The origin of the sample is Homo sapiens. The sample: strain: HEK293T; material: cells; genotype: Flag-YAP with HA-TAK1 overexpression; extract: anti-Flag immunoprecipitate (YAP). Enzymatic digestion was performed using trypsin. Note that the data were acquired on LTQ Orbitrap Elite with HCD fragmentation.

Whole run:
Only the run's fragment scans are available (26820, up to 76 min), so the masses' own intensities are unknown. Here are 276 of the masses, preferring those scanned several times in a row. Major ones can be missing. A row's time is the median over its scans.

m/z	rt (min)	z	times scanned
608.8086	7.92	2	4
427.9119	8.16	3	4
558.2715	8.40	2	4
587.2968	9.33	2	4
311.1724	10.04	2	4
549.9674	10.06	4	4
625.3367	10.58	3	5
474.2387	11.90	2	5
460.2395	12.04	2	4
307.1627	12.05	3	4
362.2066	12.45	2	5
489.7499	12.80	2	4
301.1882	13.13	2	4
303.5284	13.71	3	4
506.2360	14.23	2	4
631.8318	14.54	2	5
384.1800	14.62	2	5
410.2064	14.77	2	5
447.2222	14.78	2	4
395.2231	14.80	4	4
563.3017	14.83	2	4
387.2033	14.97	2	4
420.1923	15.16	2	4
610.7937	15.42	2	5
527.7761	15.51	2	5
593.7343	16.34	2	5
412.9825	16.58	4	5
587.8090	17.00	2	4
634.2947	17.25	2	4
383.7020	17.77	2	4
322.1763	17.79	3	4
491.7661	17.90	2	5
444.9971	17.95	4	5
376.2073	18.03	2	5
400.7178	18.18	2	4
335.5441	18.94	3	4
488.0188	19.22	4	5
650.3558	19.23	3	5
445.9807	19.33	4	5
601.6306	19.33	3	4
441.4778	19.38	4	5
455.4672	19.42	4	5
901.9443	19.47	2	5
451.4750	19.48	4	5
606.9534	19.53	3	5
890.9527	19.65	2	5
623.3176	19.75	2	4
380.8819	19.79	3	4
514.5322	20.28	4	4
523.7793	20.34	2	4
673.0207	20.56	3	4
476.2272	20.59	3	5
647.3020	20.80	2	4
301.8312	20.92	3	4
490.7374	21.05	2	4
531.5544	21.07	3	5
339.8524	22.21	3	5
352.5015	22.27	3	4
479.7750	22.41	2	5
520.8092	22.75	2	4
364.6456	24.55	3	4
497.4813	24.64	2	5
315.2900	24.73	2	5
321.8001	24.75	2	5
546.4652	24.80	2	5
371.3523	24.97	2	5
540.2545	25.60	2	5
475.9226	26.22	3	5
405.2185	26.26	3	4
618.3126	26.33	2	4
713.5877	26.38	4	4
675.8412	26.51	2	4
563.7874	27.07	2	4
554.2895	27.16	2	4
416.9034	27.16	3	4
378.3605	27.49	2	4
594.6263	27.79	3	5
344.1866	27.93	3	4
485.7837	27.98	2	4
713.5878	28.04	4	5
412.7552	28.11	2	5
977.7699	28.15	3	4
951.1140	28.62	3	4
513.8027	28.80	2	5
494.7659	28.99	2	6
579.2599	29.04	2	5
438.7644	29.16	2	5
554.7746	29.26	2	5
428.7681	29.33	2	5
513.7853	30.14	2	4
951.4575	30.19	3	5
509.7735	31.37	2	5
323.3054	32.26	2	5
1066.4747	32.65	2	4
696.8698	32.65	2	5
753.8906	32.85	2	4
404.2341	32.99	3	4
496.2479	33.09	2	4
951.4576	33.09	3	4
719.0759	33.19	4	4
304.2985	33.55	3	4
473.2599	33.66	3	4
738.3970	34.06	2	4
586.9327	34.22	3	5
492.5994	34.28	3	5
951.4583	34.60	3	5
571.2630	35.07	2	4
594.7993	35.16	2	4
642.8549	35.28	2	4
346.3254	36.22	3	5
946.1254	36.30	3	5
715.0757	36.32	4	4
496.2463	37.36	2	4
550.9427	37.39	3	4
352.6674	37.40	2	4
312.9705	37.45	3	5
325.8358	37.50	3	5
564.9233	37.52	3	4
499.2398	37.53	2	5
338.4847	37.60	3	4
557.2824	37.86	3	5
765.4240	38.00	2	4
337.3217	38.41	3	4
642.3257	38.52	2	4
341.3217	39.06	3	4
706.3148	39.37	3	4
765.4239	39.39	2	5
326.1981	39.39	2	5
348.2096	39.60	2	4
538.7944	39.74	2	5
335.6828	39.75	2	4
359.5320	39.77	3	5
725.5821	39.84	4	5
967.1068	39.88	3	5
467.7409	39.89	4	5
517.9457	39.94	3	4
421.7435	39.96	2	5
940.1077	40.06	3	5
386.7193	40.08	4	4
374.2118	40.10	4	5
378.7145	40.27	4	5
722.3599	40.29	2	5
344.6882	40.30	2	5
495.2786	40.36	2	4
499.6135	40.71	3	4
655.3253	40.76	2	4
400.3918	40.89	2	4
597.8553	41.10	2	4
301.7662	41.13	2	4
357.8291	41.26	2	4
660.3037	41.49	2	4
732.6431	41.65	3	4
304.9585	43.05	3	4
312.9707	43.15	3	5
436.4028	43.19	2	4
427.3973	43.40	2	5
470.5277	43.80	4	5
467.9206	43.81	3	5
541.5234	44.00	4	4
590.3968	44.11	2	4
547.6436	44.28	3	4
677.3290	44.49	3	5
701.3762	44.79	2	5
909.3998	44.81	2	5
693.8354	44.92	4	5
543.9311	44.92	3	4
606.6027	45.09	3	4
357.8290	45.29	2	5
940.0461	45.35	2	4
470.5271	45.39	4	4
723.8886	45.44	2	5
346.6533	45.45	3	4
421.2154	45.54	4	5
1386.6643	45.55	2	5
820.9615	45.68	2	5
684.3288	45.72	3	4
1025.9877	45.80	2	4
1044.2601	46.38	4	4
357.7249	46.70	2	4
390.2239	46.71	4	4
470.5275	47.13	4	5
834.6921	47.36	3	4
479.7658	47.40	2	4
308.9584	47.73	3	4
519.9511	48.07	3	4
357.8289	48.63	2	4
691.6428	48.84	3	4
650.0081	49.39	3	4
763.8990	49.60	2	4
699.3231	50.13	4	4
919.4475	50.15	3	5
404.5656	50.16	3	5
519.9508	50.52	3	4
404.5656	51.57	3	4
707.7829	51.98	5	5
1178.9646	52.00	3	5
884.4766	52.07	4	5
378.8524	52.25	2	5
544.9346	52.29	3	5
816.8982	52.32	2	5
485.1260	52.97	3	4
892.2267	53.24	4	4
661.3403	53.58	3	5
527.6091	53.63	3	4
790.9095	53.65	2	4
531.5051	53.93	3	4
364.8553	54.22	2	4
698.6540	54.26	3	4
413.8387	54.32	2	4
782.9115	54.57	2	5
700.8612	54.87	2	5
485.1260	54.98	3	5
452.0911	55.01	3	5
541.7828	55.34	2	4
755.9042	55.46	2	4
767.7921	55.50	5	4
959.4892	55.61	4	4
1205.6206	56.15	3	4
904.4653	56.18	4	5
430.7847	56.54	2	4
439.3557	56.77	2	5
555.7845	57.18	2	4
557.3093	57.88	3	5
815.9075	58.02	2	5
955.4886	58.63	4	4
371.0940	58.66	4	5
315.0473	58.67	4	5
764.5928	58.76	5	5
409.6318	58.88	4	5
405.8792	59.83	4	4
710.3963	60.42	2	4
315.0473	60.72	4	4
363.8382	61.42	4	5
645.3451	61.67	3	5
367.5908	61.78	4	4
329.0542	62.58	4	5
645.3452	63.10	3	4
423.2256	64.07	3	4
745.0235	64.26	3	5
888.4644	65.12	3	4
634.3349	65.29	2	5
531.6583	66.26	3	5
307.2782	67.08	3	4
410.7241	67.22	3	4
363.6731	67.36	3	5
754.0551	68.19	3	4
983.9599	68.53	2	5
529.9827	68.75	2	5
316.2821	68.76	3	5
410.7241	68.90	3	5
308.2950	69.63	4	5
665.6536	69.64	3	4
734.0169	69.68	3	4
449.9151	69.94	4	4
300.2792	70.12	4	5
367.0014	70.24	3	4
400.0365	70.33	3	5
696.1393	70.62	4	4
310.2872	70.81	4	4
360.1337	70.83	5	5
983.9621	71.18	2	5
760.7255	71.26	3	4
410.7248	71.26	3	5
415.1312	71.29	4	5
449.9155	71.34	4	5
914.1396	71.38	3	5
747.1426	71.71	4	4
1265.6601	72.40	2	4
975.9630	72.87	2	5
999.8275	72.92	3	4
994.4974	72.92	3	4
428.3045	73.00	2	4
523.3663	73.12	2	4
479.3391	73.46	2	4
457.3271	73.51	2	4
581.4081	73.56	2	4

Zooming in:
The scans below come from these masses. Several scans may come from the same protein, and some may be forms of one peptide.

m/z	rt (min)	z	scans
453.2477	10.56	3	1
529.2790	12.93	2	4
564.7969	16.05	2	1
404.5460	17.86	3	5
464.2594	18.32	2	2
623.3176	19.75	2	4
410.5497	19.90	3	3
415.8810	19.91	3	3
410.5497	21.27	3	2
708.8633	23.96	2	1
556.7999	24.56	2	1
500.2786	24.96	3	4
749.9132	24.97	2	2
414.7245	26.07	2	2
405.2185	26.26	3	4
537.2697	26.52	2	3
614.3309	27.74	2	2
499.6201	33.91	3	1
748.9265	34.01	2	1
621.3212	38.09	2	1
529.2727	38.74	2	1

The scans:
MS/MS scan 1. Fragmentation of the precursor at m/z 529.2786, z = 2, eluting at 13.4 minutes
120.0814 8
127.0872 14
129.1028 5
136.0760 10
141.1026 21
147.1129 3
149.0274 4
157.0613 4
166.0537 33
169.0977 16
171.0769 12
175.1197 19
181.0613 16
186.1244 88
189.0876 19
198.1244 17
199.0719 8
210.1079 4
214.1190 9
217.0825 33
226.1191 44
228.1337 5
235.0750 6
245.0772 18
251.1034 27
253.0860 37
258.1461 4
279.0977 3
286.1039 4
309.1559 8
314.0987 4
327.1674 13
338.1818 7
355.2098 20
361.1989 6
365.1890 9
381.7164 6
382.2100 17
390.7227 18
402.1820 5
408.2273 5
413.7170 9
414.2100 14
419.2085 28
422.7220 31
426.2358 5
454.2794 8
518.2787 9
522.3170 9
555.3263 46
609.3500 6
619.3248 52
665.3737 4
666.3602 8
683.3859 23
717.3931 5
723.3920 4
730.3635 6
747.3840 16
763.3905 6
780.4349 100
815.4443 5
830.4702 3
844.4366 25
Possible identities:
- NVPQTVPM[Oxidation]R	firm
Fragment matches: 175.12 -> y1 | 186.12 -> a2 | 214.12 -> b2 | 309.16 -> PQT-18 internal | 327.17 -> PQT internal | 355.21 -> y3-64 | 365.19 -> y6-18^2 | 390.72 -> y7-64^2 | 402.18 -> y3-17 | 413.72 -> y7-18^2 | 414.21 -> y7-17^2 | 419.21 -> y3 | 422.72 -> y7^2 | 426.24 -> VPQT internal | 454.28 -> y4-64 | 518.28 -> y4 | 555.33 -> y5-64 | 619.32 -> y5 | 683.39 -> y6-64 | 730.36 -> y6-17 | 747.38 -> y6 | 780.43 -> y7-64 | 844.44 -> y7

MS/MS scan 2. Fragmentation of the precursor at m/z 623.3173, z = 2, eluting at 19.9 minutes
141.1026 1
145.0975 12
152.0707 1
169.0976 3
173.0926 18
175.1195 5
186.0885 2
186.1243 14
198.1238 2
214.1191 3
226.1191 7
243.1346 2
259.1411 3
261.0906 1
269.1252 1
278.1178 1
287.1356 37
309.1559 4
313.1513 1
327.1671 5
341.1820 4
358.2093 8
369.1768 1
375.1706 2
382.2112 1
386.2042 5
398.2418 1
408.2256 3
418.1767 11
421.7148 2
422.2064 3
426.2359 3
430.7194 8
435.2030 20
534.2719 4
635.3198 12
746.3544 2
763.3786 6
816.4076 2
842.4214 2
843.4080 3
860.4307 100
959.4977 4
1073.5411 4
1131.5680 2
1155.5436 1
Possible identities:
- TANVPQTVPM[Dioxidation]R	good
Fragment matches: 145.10 -> a2 | 173.09 -> b2 | 175.12 -> y1 | 186.09 -> AN internal | 186.12 -> NV-28 internal | 198.12 -> PQ-28 internal | 214.12 -> NV internal | 226.12 -> PQ internal | 259.14 -> a3 | 261.09 -> PM[Dioxidation] internal | 269.13 -> b3-18 | 287.14 -> b3 | 309.16 -> y5-18^2 | 327.17 -> PQT internal | 358.21 -> a4 | 369.18 -> b4-17 | 382.21 -> ANVP internal | 386.20 -> b4 | 418.18 -> y3-17 | 421.71 -> y7-18^2 | 422.21 -> y7-17^2 | 426.24 -> VPQT internal | 430.72 -> y7^2 | 435.20 -> y3 | 534.27 -> y4 | 635.32 -> y5 | 746.35 -> y6-17 | 763.38 -> y6 | 842.42 -> y7-18 | 843.41 -> y7-17 | 860.43 -> y7 | 959.50 -> y8 | 1073.54 -> y9

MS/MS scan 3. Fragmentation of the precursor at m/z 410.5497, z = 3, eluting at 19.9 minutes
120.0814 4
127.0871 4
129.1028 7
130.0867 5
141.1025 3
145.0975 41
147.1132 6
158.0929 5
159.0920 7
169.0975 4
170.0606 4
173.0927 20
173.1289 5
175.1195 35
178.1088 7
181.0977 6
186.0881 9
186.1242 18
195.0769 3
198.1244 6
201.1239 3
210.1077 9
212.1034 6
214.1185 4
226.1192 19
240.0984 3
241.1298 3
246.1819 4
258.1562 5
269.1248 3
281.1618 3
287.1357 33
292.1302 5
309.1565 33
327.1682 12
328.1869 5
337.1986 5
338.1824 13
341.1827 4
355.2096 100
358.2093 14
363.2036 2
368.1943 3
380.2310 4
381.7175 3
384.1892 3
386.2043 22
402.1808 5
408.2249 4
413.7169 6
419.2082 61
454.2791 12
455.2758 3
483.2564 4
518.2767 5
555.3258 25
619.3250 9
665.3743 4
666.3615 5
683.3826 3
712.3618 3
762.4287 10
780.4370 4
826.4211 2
Against scan 1, this peptide measures about 172.08 Da heavier. Shared peaks include scan 1's y1, y3, y4 and y5. Shifted by that mass: that scan's b2 to 386.20 (b4 here).
Possible identities:
- TANVPQTVPM[Oxidation]R	firm
Fragment matches: 145.10 -> a2 | 158.09 -> y1-17 | 173.09 -> b2 | 175.12 -> y1 | 178.11 -> y3-64^2 | 210.11 -> y3^2 | 258.16 -> y2-64 | 269.12 -> b3-18 | 287.14 -> b3 | 309.16 -> PQT-18 internal | 327.17 -> PQT internal | 355.21 -> y3-64 | 358.21 -> a4 | 368.19 -> b4-18 | 386.20 -> b4 | 402.18 -> y3-17 | 413.72 -> y7-18^2 | 419.21 -> y3 | 454.28 -> y4-64 | 483.26 -> b5 | 518.28 -> y4 | 555.33 -> y5-64 | 619.33 -> y5 | 683.38 -> y6-64 | 712.36 -> b7 | 780.44 -> y7-64 | 826.42 -> y7-18

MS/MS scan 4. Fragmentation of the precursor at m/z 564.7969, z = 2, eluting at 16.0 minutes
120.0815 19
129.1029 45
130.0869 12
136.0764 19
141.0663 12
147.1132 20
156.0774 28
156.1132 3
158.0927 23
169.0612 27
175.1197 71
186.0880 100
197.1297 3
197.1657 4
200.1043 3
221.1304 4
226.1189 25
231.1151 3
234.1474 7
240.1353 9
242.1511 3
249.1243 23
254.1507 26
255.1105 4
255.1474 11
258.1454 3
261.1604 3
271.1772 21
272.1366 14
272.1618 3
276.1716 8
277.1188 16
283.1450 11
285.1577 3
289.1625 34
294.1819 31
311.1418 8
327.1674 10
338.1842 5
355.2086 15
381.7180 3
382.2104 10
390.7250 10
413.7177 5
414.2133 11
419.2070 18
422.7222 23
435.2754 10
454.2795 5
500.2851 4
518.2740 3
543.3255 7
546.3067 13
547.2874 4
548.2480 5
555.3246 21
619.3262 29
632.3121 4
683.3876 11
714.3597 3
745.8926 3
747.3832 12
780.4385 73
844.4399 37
Compared with scan 1, this peptide measures about 71.04 Da heavier. Shared peaks include scan 1's y1, y3, y4, y5, y6, y7 and y7^2. Shifted by that mass: scan 1's b2 to 285.16 (b3 here).
Possible identities:
- ANVPQTVPM[Oxidation]R	good
Fragment matches: 158.09 -> a2 | 169.06 -> b2-17 | 175.12 -> y1 | 186.09 -> b2 | 285.16 -> b3 | 327.17 -> PQT internal | 355.21 -> y3-64 | 382.21 -> b4 | 390.73 -> y7-64^2 | 413.72 -> y7-18^2 | 414.21 -> y7-17^2 | 419.21 -> y3 | 422.72 -> y7^2 | 454.28 -> y4-64 | 518.27 -> y4 | 555.32 -> y5-64 | 619.33 -> y5 | 683.39 -> y6-64 | 747.38 -> y6 | 780.44 -> y7-64 | 844.44 -> y7

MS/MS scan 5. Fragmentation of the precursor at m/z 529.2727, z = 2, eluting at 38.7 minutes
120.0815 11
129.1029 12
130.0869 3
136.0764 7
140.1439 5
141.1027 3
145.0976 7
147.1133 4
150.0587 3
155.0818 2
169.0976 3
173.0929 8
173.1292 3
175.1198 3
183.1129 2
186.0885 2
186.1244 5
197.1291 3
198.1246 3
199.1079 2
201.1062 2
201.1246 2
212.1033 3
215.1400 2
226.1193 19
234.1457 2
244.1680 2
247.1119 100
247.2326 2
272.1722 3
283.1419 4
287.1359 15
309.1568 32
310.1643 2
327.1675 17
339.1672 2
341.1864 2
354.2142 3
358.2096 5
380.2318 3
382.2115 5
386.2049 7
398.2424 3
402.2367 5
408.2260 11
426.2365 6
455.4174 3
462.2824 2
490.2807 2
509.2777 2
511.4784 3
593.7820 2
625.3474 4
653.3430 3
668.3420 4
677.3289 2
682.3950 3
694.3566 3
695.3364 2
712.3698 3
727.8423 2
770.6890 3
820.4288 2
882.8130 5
Against scan 3, this peptide measures about 172.10 Da lighter. Shared peaks include that scan's b2, b3, b4 and b7. Shifted by that mass: that scan's y3 to 247.11 (y2 here).
Possible identities:
- TANVPQTVPM	firm
Fragment matches: 145.10 -> a2 | 150.06 -> y1 | 155.08 -> b2-18 | 173.09 -> b2 | 247.11 -> y2 | 287.14 -> b3 | 309.16 -> PQT-18 internal | 327.17 -> PQT internal | 358.21 -> a4 | 382.21 -> ANVP internal | 386.20 -> b4 | 426.24 -> VPQT internal | 694.36 -> b7-18 | 695.34 -> b7-17 | 712.37 -> b7

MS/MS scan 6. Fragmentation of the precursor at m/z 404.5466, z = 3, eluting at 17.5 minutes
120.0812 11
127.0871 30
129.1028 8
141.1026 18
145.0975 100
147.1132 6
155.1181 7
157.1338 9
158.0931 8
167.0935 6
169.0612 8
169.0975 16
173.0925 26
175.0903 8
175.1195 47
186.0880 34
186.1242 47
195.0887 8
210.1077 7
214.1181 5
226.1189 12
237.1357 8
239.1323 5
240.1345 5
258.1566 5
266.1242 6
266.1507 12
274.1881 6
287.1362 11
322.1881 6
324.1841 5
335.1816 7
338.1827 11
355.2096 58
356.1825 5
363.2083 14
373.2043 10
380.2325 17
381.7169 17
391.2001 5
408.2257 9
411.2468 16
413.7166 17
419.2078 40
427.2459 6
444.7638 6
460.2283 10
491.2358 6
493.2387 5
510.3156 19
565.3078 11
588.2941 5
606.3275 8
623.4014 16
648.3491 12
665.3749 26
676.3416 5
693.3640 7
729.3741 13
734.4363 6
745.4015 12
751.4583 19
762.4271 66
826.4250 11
Compared with scan 3, the neutral mass is about 18.01 Da lighter. Recurring here: that scan's b2, b3, y1, y3 and y3^2.
Possible identities:
- TANVPQT[Dehydrated]VPM[Oxidation]R	good
Fragment matches: 145.10 -> a2 | 158.09 -> y1-17 | 173.09 -> b2 | 175.12 -> y1 | 210.11 -> y3^2 | 258.16 -> y2-64 | 287.14 -> b3 | 355.21 -> y3-64 | 356.18 -> y6-18^2 | 381.72 -> y7-64^2 | 408.23 -> VPQT[Dehydrated] internal | 413.72 -> y7^2 | 419.21 -> y3 | 665.37 -> y6-64 | 676.34 -> b7-18 | 729.37 -> y6 | 762.43 -> y7-64 | 826.43 -> y7

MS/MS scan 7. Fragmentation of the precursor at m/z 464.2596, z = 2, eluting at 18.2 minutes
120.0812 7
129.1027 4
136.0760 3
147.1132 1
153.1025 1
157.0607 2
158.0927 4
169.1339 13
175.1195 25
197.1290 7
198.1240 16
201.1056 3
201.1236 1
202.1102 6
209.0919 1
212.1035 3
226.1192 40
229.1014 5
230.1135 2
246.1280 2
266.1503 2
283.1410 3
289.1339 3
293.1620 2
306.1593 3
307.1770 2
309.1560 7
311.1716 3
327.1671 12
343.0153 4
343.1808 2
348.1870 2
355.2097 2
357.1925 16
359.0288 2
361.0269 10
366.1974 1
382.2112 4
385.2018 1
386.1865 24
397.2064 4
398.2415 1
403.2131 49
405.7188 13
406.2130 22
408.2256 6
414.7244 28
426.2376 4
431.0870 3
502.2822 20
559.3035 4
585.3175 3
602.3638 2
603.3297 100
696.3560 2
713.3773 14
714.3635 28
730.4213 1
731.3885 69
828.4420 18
Possible identities:
- VPQTVPMR	firm
Fragment matches: 158.09 -> y1-17 | 169.13 -> a2 | 175.12 -> y1 | 197.13 -> b2 | 198.12 -> PQ-28 internal | 201.11 -> PM-28 internal | 201.12 -> TV internal | 212.10 -> QT-18 internal | 226.12 -> PQ internal | 229.10 -> PM internal | 230.11 -> QT internal | 289.13 -> y2-17 | 293.16 -> y5-18^2 | 306.16 -> y2 | 307.18 -> b3-18 | 309.16 -> PQT-18 internal | 327.17 -> PQT internal | 357.19 -> y6-18^2 | 366.20 -> y6^2 | 385.20 -> y3-18 | 386.19 -> y3-17 | 398.24 -> a4 | 403.21 -> y3 | 405.72 -> y7-18^2 | 406.21 -> y7-17^2 | 408.23 -> b4-18 | 414.72 -> y7^2 | 426.24 -> b4 | 502.28 -> y4 | 585.32 -> y5-18 | 603.33 -> y5 | 713.38 -> y6-18 | 714.36 -> y6-17 | 731.39 -> y6 | 828.44 -> y7

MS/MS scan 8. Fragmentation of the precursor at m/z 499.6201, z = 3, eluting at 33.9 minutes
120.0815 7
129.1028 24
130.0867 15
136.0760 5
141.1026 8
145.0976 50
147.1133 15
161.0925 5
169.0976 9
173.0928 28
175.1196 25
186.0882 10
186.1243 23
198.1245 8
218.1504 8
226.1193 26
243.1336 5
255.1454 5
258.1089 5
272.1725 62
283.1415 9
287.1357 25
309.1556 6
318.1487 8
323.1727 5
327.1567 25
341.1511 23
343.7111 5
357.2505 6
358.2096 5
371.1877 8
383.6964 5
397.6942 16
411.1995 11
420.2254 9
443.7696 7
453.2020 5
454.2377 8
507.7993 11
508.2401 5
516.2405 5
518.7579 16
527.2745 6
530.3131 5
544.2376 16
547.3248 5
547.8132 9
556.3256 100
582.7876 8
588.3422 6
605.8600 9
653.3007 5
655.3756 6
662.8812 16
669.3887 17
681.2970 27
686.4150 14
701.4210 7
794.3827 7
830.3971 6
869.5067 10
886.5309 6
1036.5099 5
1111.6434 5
Relative to scan 5, this peptide measures about 439.31 Da heavier. Shared peaks include that scan's b2 and b3. Moved by the same mass: scan 5's y2 to 686.42 (y5 here).
Possible identities:
- TANVPQTVPMR[Methyl]LR	good
Fragment matches: 145.10 -> a2 | 173.09 -> b2 | 175.12 -> y1 | 287.14 -> b3 | 343.71 -> y5^2 | 443.77 -> y7^2 | 507.80 -> y8^2 | 547.32 -> y9-18^2 | 547.81 -> y9-17^2 | 556.33 -> y9^2 | 605.86 -> y10^2 | 662.88 -> y11^2 | 669.39 -> y5-17 | 686.42 -> y5 | 869.51 -> y7-17 | 886.53 -> y7 | 1111.64 -> y9

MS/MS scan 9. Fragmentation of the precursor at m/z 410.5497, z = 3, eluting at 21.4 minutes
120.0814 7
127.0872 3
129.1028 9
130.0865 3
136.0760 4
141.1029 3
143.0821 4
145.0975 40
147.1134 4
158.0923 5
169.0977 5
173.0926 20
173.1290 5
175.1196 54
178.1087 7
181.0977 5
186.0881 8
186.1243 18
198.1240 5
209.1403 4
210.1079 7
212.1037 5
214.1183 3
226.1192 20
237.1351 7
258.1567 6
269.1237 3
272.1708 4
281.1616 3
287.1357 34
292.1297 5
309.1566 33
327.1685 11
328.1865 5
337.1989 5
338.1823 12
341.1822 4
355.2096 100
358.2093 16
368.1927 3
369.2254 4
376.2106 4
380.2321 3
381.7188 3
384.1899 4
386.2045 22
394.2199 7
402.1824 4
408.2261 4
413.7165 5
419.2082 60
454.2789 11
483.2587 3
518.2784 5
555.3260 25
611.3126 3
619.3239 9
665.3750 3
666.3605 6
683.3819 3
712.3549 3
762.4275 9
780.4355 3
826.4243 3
Same precursor as scan 3, but 2 min later. Shared peaks include that scan's b3, b4, b5, y1, y3, y3^2, y4 and y5.
Possible identities:
- TANVPQTVPM[Oxidation]R	firm
Fragment matches: 145.10 -> a2 | 158.09 -> y1-17 | 173.09 -> b2 | 175.12 -> y1 | 178.11 -> y3-64^2 | 186.09 -> AN internal | 186.12 -> NV-28 internal | 198.12 -> PQ-28 internal | 210.11 -> y3^2 | 214.12 -> NV internal | 226.12 -> PQ internal | 258.16 -> y2-64 | 269.12 -> b3-18 | 287.14 -> b3 | 309.16 -> PQT-18 internal | 327.17 -> PQT internal | 355.21 -> y3-64 | 358.21 -> a4 | 368.19 -> b4-18 | 386.20 -> b4 | 402.18 -> y3-17 | 413.72 -> y7-18^2 | 419.21 -> y3 | 454.28 -> y4-64 | 483.26 -> b5 | 518.28 -> y4 | 555.33 -> y5-64 | 611.31 -> b6 | 619.32 -> y5 | 683.38 -> y6-64 | 780.44 -> y7-64 | 826.42 -> y7-18

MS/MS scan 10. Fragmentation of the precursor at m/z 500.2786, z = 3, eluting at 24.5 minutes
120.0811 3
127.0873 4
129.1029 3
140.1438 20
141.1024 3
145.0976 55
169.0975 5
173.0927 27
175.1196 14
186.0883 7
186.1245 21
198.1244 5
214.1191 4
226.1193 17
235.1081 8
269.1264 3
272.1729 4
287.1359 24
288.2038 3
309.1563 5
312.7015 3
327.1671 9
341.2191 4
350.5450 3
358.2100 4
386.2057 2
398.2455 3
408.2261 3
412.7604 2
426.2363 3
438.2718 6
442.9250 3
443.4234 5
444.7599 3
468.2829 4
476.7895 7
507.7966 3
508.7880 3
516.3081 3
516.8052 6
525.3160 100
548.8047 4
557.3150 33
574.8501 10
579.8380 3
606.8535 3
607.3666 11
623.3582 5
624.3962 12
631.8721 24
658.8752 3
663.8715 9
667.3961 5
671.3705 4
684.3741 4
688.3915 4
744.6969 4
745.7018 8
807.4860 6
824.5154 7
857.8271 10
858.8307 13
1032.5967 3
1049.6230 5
Relative to scan 3, this peptide measures about 269.19 Da heavier. The peaks in common include scan 3's b2, b3, b4 and y1. Shifted by that mass: scan 3's y3 to 688.39 (y5 here).
Possible identities:
- TANVPQTVPM[Oxidation]RLR	firm
Fragment matches: 145.10 -> a2 | 173.09 -> b2 | 175.12 -> y1 | 269.13 -> b3-18 | 287.14 -> b3 | 288.20 -> y2 | 309.16 -> PQT-18 internal | 327.17 -> PQT internal | 358.21 -> a4 | 386.21 -> b4 | 412.76 -> y7-64^2 | 426.24 -> VPQT internal | 444.76 -> y7^2 | 476.79 -> y8-64^2 | 508.79 -> y8^2 | 525.32 -> y9-64^2 | 548.80 -> y9-17^2 | 557.32 -> y9^2 | 574.85 -> y10-64^2 | 606.85 -> y10^2 | 624.40 -> y5-64 | 631.87 -> y11-64^2 | 663.87 -> y11^2 | 671.37 -> y5-17 | 688.39 -> y5 | 824.52 -> y7-64 | 1049.62 -> y9-64

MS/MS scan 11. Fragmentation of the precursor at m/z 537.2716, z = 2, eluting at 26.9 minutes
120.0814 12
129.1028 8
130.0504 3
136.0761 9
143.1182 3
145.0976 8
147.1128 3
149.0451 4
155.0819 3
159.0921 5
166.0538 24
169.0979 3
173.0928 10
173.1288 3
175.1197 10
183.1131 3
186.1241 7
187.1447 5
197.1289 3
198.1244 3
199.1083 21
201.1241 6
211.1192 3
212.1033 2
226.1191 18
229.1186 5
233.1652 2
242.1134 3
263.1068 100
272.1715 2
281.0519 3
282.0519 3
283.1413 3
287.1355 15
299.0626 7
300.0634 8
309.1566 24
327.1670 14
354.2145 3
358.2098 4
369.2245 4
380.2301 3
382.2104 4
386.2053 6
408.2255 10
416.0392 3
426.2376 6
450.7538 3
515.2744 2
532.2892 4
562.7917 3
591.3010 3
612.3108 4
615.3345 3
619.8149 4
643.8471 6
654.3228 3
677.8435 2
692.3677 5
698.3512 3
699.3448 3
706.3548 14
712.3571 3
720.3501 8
Against scan 5, the neutral mass is about 16.00 Da heavier. Shared peaks include that scan's b2, b3 and b4. Moved by the same mass: scan 5's y1 to 166.05, y2 to 263.11.
Possible identities:
- TANVPQTVPM[Oxidation]	firm
Fragment matches: 145.10 -> a2 | 155.08 -> b2-18 | 166.05 -> y1 | 173.09 -> b2 | 199.11 -> y2-64 | 263.11 -> y2 | 287.14 -> b3 | 309.16 -> PQT-18 internal | 327.17 -> PQT internal | 358.21 -> a4 | 382.21 -> ANVP internal | 386.21 -> b4 | 426.24 -> VPQT internal

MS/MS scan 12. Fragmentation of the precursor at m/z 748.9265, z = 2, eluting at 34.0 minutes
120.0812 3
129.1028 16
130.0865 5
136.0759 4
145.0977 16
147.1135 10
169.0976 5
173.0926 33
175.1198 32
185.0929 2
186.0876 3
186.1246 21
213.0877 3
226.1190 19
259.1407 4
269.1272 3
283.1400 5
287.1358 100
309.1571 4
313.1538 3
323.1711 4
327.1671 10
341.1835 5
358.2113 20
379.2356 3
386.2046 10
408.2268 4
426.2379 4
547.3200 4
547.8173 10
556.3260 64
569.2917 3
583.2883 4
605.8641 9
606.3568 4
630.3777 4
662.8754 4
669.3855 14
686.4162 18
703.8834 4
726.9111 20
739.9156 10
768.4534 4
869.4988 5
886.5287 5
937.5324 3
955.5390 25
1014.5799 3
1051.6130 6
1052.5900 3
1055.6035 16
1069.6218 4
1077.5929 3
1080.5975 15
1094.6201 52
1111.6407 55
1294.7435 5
Same neutral mass as scan 8, at another charge and at about the same time. The peaks in common include that scan's b3, y1, y5, y7, y9, y9^2, y10^2 and y11^2.
Possible identities:
- TANVPQTVPMR[Methyl]LR	good
Fragment matches: 145.10 -> a2 | 173.09 -> b2 | 175.12 -> y1 | 186.09 -> AN internal | 226.12 -> PQ internal | 259.14 -> a3 | 269.13 -> b3-18 | 287.14 -> b3 | 309.16 -> PQT-18 internal | 327.17 -> PQT internal | 358.21 -> a4 | 386.20 -> b4 | 426.24 -> VPQT internal | 547.32 -> y9-18^2 | 547.82 -> y9-17^2 | 556.33 -> y9^2 | 605.86 -> y10^2 | 662.88 -> y11^2 | 669.39 -> y5-17 | 686.42 -> y5 | 739.92 -> prec-18^2 | 768.45 -> y6-17 | 869.50 -> y7-17 | 886.53 -> y7 | 1014.58 -> y8 | 1094.62 -> y9-17 | 1111.64 -> y9

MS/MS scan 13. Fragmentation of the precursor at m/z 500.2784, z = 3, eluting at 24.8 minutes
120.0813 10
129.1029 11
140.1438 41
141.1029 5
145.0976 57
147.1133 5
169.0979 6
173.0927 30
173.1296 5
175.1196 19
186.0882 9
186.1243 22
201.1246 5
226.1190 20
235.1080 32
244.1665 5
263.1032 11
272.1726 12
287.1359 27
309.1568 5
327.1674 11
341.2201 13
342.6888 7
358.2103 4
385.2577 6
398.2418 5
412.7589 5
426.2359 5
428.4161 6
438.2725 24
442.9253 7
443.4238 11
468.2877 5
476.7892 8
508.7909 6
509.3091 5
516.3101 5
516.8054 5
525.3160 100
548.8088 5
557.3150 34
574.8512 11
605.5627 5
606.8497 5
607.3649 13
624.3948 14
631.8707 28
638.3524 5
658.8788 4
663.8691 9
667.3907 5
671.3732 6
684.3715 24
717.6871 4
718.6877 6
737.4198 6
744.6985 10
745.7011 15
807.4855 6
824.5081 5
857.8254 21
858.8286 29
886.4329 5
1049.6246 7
The same precursor as scan 10 and at about the same time. Recurring here: scan 10's b2, b3, y1, y8^2, y9^2, y10^2 and y11^2.
Possible identities:
- TANVPQTVPM[Oxidation]RLR	good
Fragment matches: 145.10 -> a2 | 173.09 -> b2 | 175.12 -> y1 | 287.14 -> b3 | 309.16 -> PQT-18 internal | 327.17 -> PQT internal | 426.24 -> VPQT internal | 476.79 -> y8-64^2 | 508.79 -> y8^2 | 525.32 -> y9-64^2 | 557.32 -> y9^2 | 574.85 -> y10-64^2 | 606.85 -> y10^2 | 624.39 -> y5-64 | 631.87 -> y11-64^2 | 663.87 -> y11^2 | 671.37 -> y5-17 | 824.51 -> y7-64 | 1049.62 -> y9-64

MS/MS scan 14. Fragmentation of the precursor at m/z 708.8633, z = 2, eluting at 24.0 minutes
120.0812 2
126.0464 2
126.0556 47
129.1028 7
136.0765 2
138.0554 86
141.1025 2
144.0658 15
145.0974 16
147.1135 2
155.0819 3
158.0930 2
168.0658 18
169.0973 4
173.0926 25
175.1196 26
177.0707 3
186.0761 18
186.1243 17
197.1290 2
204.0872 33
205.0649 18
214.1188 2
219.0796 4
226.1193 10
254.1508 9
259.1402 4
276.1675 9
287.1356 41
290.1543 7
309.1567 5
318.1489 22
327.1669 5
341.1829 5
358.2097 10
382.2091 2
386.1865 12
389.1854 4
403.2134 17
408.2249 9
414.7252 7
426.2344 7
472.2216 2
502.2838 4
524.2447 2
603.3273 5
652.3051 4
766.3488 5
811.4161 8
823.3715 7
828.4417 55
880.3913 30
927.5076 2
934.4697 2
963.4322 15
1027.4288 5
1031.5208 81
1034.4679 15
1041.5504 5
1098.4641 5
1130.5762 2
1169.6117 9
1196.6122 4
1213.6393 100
Possible identities:
- TANVPQTVPMR + O-linked sugar of composition HexNAc1 (+203.079 Da) (site open)	good
Fragment matches: 138.06 -> ox HexNAc fragment | 144.07 -> ox HexNAc fragment | 145.10 -> a2 | 155.08 -> b2-18 | 158.09 -> y1-17 | 168.07 -> ox HexNAc-2H2O | 173.09 -> b2 | 175.12 -> y1 | 186.08 -> ox HexNAc-H2O | 186.12 -> NV-28 internal | 197.13 -> VP internal | 204.09 -> ox HexNAc | 214.12 -> NV internal | 226.12 -> PQ internal | 259.14 -> a3 | 287.14 -> b3 | 309.16 -> PQT-18 internal | 327.17 -> PQT internal | 382.21 -> ANVP internal | 386.19 -> y3-17 | 403.21 -> y3 | 414.73 -> y7^2 | 426.23 -> VPQT internal | 502.28 -> y4 | 603.33 -> y5 | 828.44 -> y7 | 927.51 -> y8 | 1041.55 -> y9 | 1213.64 -> Y0

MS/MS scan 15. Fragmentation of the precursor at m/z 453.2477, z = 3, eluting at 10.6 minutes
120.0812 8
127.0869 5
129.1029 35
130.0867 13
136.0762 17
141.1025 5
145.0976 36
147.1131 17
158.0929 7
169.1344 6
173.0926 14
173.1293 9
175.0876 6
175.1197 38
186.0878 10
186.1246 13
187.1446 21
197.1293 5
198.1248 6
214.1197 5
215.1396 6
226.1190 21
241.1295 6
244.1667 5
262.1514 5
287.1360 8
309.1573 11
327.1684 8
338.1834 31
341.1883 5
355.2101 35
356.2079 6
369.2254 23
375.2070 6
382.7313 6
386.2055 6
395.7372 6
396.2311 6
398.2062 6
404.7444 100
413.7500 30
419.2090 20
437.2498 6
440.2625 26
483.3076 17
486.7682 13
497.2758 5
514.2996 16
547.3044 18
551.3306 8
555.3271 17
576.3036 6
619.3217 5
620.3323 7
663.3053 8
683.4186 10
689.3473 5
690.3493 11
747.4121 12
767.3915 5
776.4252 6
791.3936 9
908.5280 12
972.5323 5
Against scan 3, this peptide measures about 128.09 Da heavier. Recurring here: scan 3's y1, y3 and y5. Shifted by that mass: that scan's b4 to 514.30 (b5 here).
Possible identities:
- KTANVPQTVPM[Oxidation]R	fair
Fragment matches: 158.09 -> y1-17 | 175.12 -> y1 | 355.21 -> y3-64 | 398.21 -> b4-17 | 419.21 -> y3 | 497.28 -> b5-17 | 514.30 -> b5 | 555.33 -> y5-64 | 619.32 -> y5

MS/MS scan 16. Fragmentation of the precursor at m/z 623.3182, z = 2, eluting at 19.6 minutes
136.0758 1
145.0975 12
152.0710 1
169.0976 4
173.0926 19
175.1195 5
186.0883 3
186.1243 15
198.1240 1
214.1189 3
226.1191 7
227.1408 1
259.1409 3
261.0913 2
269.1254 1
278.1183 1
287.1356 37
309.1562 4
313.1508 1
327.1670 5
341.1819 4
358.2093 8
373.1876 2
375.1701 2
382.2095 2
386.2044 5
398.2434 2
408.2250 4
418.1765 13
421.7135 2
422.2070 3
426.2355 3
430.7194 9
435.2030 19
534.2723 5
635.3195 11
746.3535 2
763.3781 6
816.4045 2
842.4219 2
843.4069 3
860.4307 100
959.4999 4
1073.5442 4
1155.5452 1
Same precursor as scan 2 and at about the same time. Recurring here: that scan's y3, y4, y5, y6, y7, y7^2, y8 and y9.
Possible identities:
- TANVPQTVPM[Dioxidation]R	good
Fragment matches: 145.10 -> a2 | 173.09 -> b2 | 175.12 -> y1 | 186.09 -> AN internal | 186.12 -> NV-28 internal | 198.12 -> PQ-28 internal | 214.12 -> NV internal | 226.12 -> PQ internal | 259.14 -> a3 | 261.09 -> PM[Dioxidation] internal | 269.13 -> b3-18 | 287.14 -> b3 | 309.16 -> y5-18^2 | 327.17 -> PQT internal | 358.21 -> a4 | 373.19 -> y6-18^2 | 382.21 -> ANVP internal | 386.20 -> b4 | 418.18 -> y3-17 | 421.71 -> y7-18^2 | 422.21 -> y7-17^2 | 426.24 -> VPQT internal | 430.72 -> y7^2 | 435.20 -> y3 | 534.27 -> y4 | 635.32 -> y5 | 746.35 -> y6-17 | 763.38 -> y6 | 842.42 -> y7-18 | 843.41 -> y7-17 | 860.43 -> y7 | 959.50 -> y8 | 1073.54 -> y9

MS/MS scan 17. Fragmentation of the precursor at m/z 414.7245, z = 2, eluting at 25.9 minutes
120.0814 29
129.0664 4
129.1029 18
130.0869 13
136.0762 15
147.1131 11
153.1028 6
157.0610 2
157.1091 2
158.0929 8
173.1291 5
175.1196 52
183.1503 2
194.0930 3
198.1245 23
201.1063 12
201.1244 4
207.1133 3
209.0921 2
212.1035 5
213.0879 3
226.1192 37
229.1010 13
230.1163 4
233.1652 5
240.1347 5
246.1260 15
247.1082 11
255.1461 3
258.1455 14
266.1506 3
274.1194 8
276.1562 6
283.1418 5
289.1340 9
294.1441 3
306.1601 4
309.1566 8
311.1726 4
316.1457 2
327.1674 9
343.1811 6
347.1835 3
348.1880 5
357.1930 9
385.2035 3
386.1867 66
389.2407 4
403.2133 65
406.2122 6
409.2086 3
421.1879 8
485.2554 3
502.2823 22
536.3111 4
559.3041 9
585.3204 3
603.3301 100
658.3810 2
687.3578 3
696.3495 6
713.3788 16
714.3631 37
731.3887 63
Against scan 7, the neutral mass is about 99.07 Da lighter. The peaks in common include that scan's y1, y2, y3, y4, y5 and y6. Shifted by that mass: scan 7's b4 to 327.17 (b3 here).
Possible identities:
- PQTVPMR	firm
Fragment matches: 157.11 -> y1-18 | 158.09 -> y1-17 | 173.13 -> TV-28 internal | 175.12 -> y1 | 198.12 -> a2 | 201.11 -> PM-28 internal | 201.12 -> TV internal | 209.09 -> b2-17 | 212.10 -> QT-18 internal | 226.12 -> b2 | 229.10 -> PM internal | 230.12 -> QT internal | 289.13 -> y2-17 | 306.16 -> y2 | 309.16 -> b3-18 | 327.17 -> b3 | 357.19 -> y6-18^2 | 385.20 -> y3-18 | 386.19 -> y3-17 | 403.21 -> y3 | 406.21 -> prec-17^2 | 409.21 -> b4-17 | 485.26 -> y4-17 | 502.28 -> y4 | 585.32 -> y5-18 | 603.33 -> y5 | 713.38 -> y6-18 | 714.36 -> y6-17 | 731.39 -> y6

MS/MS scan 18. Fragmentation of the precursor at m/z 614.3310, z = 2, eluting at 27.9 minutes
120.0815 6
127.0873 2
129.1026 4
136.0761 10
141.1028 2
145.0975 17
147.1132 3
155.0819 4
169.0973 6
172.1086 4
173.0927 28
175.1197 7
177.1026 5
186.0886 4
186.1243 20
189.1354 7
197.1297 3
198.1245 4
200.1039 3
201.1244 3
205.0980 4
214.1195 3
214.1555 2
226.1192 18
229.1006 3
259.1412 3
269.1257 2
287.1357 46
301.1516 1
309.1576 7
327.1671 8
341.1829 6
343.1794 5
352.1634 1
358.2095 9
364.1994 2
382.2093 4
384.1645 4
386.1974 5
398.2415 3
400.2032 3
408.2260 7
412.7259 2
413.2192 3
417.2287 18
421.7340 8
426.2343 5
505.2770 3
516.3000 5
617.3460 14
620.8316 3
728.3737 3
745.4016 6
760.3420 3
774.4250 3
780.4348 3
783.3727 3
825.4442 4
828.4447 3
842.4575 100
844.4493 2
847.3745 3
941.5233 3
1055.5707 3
Against scan 12, this peptide measures about 269.19 Da lighter. Recurring here: scan 12's b2 and b3. Moved by the same mass, divided by the ion's charge: scan 12's y5 to 417.23 (y3 here), y7 to 617.35 (y5 here), y8 to 745.40 (y6 here), y9 to 842.46 (y7 here), y9^2 to 421.73 (y7^2 here).
Possible identities:
- TANVPQTVPMR[Methyl]	good
Fragment matches: 145.10 -> a2 | 155.08 -> b2-18 | 172.11 -> y1-17 | 173.09 -> b2 | 186.09 -> AN internal | 186.12 -> NV-28 internal | 189.14 -> y1 | 197.13 -> VP internal | 198.12 -> PQ-28 internal | 201.12 -> TV internal | 214.12 -> NV internal | 226.12 -> PQ internal | 229.10 -> PM internal | 259.14 -> a3 | 269.13 -> b3-18 | 287.14 -> b3 | 309.16 -> PQT-18 internal | 327.17 -> PQT internal | 364.20 -> y6-18^2 | 382.21 -> ANVP internal | 400.20 -> y3-17 | 412.73 -> y7-18^2 | 413.22 -> y7-17^2 | 417.23 -> y3 | 421.73 -> y7^2 | 426.23 -> VPQT internal | 516.30 -> y4 | 617.35 -> y5 | 728.37 -> y6-17 | 745.40 -> y6 | 842.46 -> y7 | 941.52 -> y8 | 1055.57 -> y9

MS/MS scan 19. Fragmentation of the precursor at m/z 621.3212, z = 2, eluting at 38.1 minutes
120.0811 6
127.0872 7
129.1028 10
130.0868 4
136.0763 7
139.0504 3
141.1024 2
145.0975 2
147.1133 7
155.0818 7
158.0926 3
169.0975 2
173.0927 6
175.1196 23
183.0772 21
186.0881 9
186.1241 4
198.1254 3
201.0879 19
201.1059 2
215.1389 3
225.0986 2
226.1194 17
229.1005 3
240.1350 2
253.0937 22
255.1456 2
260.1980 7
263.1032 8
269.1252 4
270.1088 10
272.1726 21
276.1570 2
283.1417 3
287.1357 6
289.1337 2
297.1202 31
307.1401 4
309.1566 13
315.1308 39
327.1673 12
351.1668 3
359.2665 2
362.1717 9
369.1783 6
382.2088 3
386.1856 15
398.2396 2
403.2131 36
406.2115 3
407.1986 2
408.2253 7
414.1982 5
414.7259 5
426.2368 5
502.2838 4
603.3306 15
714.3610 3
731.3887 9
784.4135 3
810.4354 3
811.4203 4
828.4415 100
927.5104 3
Relative to scan 7, the neutral mass is about 314.12 Da heavier. Shared peaks include scan 7's y1, y3, y4, y5, y6, y7 and y7^2.
Possible identities:
- [Formyl]-TANVPQTVPMR	good
Fragment matches: 158.09 -> y1-17 | 173.09 -> a2 | 175.12 -> y1 | 183.08 -> b2-18 | 186.09 -> AN internal | 198.13 -> PQ-28 internal | 201.09 -> b2 | 201.11 -> PM-28 internal | 226.12 -> PQ internal | 229.10 -> PM internal | 287.14 -> a3 | 289.13 -> y2-17 | 297.12 -> b3-18 | 309.16 -> PQT-18 internal | 315.13 -> b3 | 327.17 -> PQT internal | 382.21 -> ANVP internal | 386.19 -> y3-17 | 403.21 -> y3 | 406.21 -> y7-17^2 | 414.20 -> b4 | 414.73 -> y7^2 | 426.24 -> VPQT internal | 502.28 -> y4 | 603.33 -> y5 | 714.36 -> y6-17 | 731.39 -> y6 | 810.44 -> y7-18 | 811.42 -> y7-17 | 828.44 -> y7 | 927.51 -> y8

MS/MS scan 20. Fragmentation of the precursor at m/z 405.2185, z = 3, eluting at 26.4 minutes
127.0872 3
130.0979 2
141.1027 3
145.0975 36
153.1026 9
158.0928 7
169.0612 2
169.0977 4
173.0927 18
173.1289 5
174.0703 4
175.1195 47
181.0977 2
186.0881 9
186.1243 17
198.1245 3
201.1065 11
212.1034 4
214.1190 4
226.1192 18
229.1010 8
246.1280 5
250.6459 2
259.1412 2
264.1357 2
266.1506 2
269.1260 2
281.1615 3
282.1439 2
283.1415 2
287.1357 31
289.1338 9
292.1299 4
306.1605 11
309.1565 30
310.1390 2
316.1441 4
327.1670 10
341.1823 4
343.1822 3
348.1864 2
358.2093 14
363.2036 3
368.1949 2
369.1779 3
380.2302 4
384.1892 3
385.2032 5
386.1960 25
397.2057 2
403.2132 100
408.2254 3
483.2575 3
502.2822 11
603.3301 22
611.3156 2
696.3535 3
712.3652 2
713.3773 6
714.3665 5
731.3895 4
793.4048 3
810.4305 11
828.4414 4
Compared with scan 18, the neutral mass is about 14.01 Da lighter. The peaks in common include scan 18's b2 and b3. Shifted by that mass: that scan's y1 to 175.12, y3 to 403.21, y4 to 502.28, y5 to 603.33, y6 to 731.39.
Possible identities:
- TANVPQTVPMR	firm
Fragment matches: 145.10 -> a2 | 158.09 -> y1-17 | 173.09 -> b2 | 175.12 -> y1 | 186.09 -> AN internal | 186.12 -> NV-28 internal | 198.12 -> PQ-28 internal | 201.11 -> PM-28 internal | 214.12 -> NV internal | 226.12 -> PQ internal | 229.10 -> PM internal | 259.14 -> a3 | 269.13 -> b3-18 | 287.14 -> b3 | 289.13 -> y2-17 | 306.16 -> y2 | 309.16 -> PQT-18 internal | 327.17 -> PQT internal | 368.19 -> b4-18 | 369.18 -> b4-17 | 385.20 -> y3-18 | 403.21 -> y3 | 483.26 -> b5 | 502.28 -> y4 | 603.33 -> y5 | 611.32 -> b6 | 712.37 -> b7 | 713.38 -> y6-18 | 714.37 -> y6-17 | 731.39 -> y6 | 810.43 -> y7-18 | 828.44 -> y7

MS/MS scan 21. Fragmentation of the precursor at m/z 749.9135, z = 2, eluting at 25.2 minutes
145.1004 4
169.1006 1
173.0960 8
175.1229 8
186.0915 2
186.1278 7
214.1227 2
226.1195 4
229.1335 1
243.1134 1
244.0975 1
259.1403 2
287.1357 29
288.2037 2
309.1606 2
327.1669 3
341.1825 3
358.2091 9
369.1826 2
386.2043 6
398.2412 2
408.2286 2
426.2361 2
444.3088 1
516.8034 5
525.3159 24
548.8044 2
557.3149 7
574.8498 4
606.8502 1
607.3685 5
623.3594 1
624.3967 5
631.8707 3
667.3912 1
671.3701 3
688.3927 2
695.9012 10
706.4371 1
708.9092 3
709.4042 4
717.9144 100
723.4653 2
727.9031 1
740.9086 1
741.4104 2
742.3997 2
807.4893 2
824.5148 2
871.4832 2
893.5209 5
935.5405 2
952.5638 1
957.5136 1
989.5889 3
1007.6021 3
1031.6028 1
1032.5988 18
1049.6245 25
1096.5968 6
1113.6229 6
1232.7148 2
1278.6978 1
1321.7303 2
The same neutral mass as scan 13, at another charge and at about the same time. The peaks in common include that scan's b3, y9^2 and y10^2.
Possible identities:
- TANVPQTVPM[Oxidation]RLR	good
Fragment matches: 259.14 -> a3 | 287.14 -> b3 | 288.20 -> y2 | 358.21 -> a4 | 386.20 -> b4 | 444.31 -> y3 | 525.32 -> y9-64^2 | 548.80 -> y9-17^2 | 557.31 -> y9^2 | 574.85 -> y10-64^2 | 606.85 -> y10^2 | 624.40 -> y5-64 | 671.37 -> y5-17 | 688.39 -> y5 | 717.91 -> prec-64^2 | 723.47 -> y6-64 | 740.91 -> prec-18^2 | 741.41 -> prec-18^2+i | 824.51 -> y7-64 | 871.48 -> y7-17 | 1049.62 -> y9-64 | 1096.60 -> y9-17 | 1113.62 -> y9

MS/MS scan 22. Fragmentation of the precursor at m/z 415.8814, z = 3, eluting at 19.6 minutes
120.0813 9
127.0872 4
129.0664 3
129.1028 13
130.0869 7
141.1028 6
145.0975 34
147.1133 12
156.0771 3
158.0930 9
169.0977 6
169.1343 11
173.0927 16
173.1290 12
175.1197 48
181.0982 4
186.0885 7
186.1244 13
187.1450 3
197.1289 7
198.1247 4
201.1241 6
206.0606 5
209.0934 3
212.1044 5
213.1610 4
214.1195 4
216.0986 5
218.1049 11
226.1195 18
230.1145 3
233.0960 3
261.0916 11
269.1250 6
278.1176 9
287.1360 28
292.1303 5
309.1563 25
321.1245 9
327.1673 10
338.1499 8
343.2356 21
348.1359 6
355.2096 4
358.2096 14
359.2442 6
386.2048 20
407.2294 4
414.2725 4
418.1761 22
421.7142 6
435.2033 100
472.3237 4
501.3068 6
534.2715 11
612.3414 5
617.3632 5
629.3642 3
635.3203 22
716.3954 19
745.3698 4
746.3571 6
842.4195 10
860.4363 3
The same neutral mass as scan 16, in a different charge state and at about the same time. Shared peaks include that scan's b2, b3, b4, y1, y3, y4, y5 and y7.
Possible identities:
- TANVPQTVPM[Dioxidation]R	good
Fragment matches: 145.10 -> a2 | 158.09 -> y1-17 | 169.13 -> VP-28 internal | 173.09 -> b2 | 173.13 -> TV-28 internal | 175.12 -> y1 | 186.09 -> AN internal | 186.12 -> NV-28 internal | 197.13 -> VP internal | 198.12 -> PQ-28 internal | 201.12 -> TV internal | 212.10 -> QT-18 internal | 214.12 -> NV internal | 218.10 -> y3^2 | 226.12 -> PQ internal | 230.11 -> QT internal | 233.10 -> PM[Dioxidation]-28 internal | 261.09 -> PM[Dioxidation] internal | 269.13 -> b3-18 | 287.14 -> b3 | 309.16 -> y5-18^2 | 321.12 -> y2-17 | 327.17 -> PQT internal | 338.15 -> y2 | 358.21 -> a4 | 386.20 -> b4 | 418.18 -> y3-17 | 421.71 -> y7-18^2 | 435.20 -> y3 | 534.27 -> y4 | 635.32 -> y5 | 745.37 -> y6-18 | 746.36 -> y6-17 | 842.42 -> y7-18 | 860.44 -> y7

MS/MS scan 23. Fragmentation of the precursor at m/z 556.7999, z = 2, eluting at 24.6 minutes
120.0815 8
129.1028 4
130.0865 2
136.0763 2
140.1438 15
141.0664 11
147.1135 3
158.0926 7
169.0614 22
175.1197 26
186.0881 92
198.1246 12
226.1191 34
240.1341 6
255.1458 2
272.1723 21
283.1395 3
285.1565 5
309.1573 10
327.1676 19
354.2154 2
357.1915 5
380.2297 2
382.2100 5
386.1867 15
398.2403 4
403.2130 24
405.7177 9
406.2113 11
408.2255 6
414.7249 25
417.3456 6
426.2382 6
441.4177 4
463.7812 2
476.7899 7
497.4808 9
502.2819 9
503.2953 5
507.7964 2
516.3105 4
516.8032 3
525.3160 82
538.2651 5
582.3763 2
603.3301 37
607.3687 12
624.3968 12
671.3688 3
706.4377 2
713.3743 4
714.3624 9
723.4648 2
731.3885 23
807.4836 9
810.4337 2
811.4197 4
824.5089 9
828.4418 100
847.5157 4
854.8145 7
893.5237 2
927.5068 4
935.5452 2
Compared with scan 4, the neutral mass is about 15.99 Da lighter. Shared peaks include that scan's b2, b3, b4 and y1. Shifted by that mass: that scan's y3 to 403.21, y4 to 502.28, y5 to 603.33, y6 to 731.39, y7 to 828.44.
Possible identities:
- ANVPQTVPMR	firm
Fragment matches: 158.09 -> a2 | 169.06 -> b2-17 | 175.12 -> y1 | 186.09 -> b2 | 198.12 -> PQ-28 internal | 226.12 -> PQ internal | 285.16 -> b3 | 309.16 -> PQT-18 internal | 327.17 -> PQT internal | 354.22 -> a4 | 357.19 -> y6-18^2 | 382.21 -> b4 | 386.19 -> y3-17 | 403.21 -> y3 | 405.72 -> y7-18^2 | 406.21 -> y7-17^2 | 414.72 -> y7^2 | 426.24 -> VPQT internal | 502.28 -> y4 | 603.33 -> y5 | 713.37 -> y6-18 | 714.36 -> y6-17 | 731.39 -> y6 | 810.43 -> y7-18 | 811.42 -> y7-17 | 828.44 -> y7 | 927.51 -> y8

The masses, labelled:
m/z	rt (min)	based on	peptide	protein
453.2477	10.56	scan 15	KTANVPQTVPM[Oxidation]R (uncertain)	YAP1, if the peptide is right
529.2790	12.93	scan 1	NVPQTVPM[Oxidation]R	YAP1
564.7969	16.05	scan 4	ANVPQTVPM[Oxidation]R	YAP1
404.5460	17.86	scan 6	TANVPQT[Dehydrated]VPM[Oxidation]R	YAP1
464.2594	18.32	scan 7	VPQTVPMR	YAP1
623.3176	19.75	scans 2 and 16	TANVPQTVPM[Dioxidation]R	YAP1
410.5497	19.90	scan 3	TANVPQTVPM[Oxidation]R	YAP1
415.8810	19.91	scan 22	TANVPQTVPM[Dioxidation]R	YAP1
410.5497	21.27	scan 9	TANVPQTVPM[Oxidation]R	YAP1
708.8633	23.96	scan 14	TANVPQTVPMR plus O-linked sugar of composition HexNAc1 (+203.079 Da), site not determined	YAP1
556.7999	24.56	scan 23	ANVPQTVPMR	YAP1
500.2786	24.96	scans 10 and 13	TANVPQTVPM[Oxidation]RLR	YAP1
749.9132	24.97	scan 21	TANVPQTVPM[Oxidation]RLR	YAP1
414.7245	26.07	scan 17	PQTVPMR	YAP1
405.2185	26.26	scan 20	TANVPQTVPMR	YAP1
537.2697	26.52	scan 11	TANVPQTVPM[Oxidation]	YAP1
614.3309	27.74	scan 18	TANVPQTVPMR[Methyl]	YAP1
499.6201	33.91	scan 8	TANVPQTVPMR[Methyl]LR	YAP1
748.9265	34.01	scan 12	TANVPQTVPMR[Methyl]LR	YAP1
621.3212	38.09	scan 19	[Formyl]-TANVPQTVPMR	YAP1
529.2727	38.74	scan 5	TANVPQTVPM	YAP1

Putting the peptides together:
- Scans 1, 2, 3, 4, 5, 6, 7, 8, 9, 10, 11, 12, 13, 14, 16, 17, 18, 19, 20, 21, 22 and 23: 7 peptides of Transcriptional coactivator YAP1 (YAP1, P46937). These scans cover residues 77-89 of its 504 residues. Scan 15 may belong here too.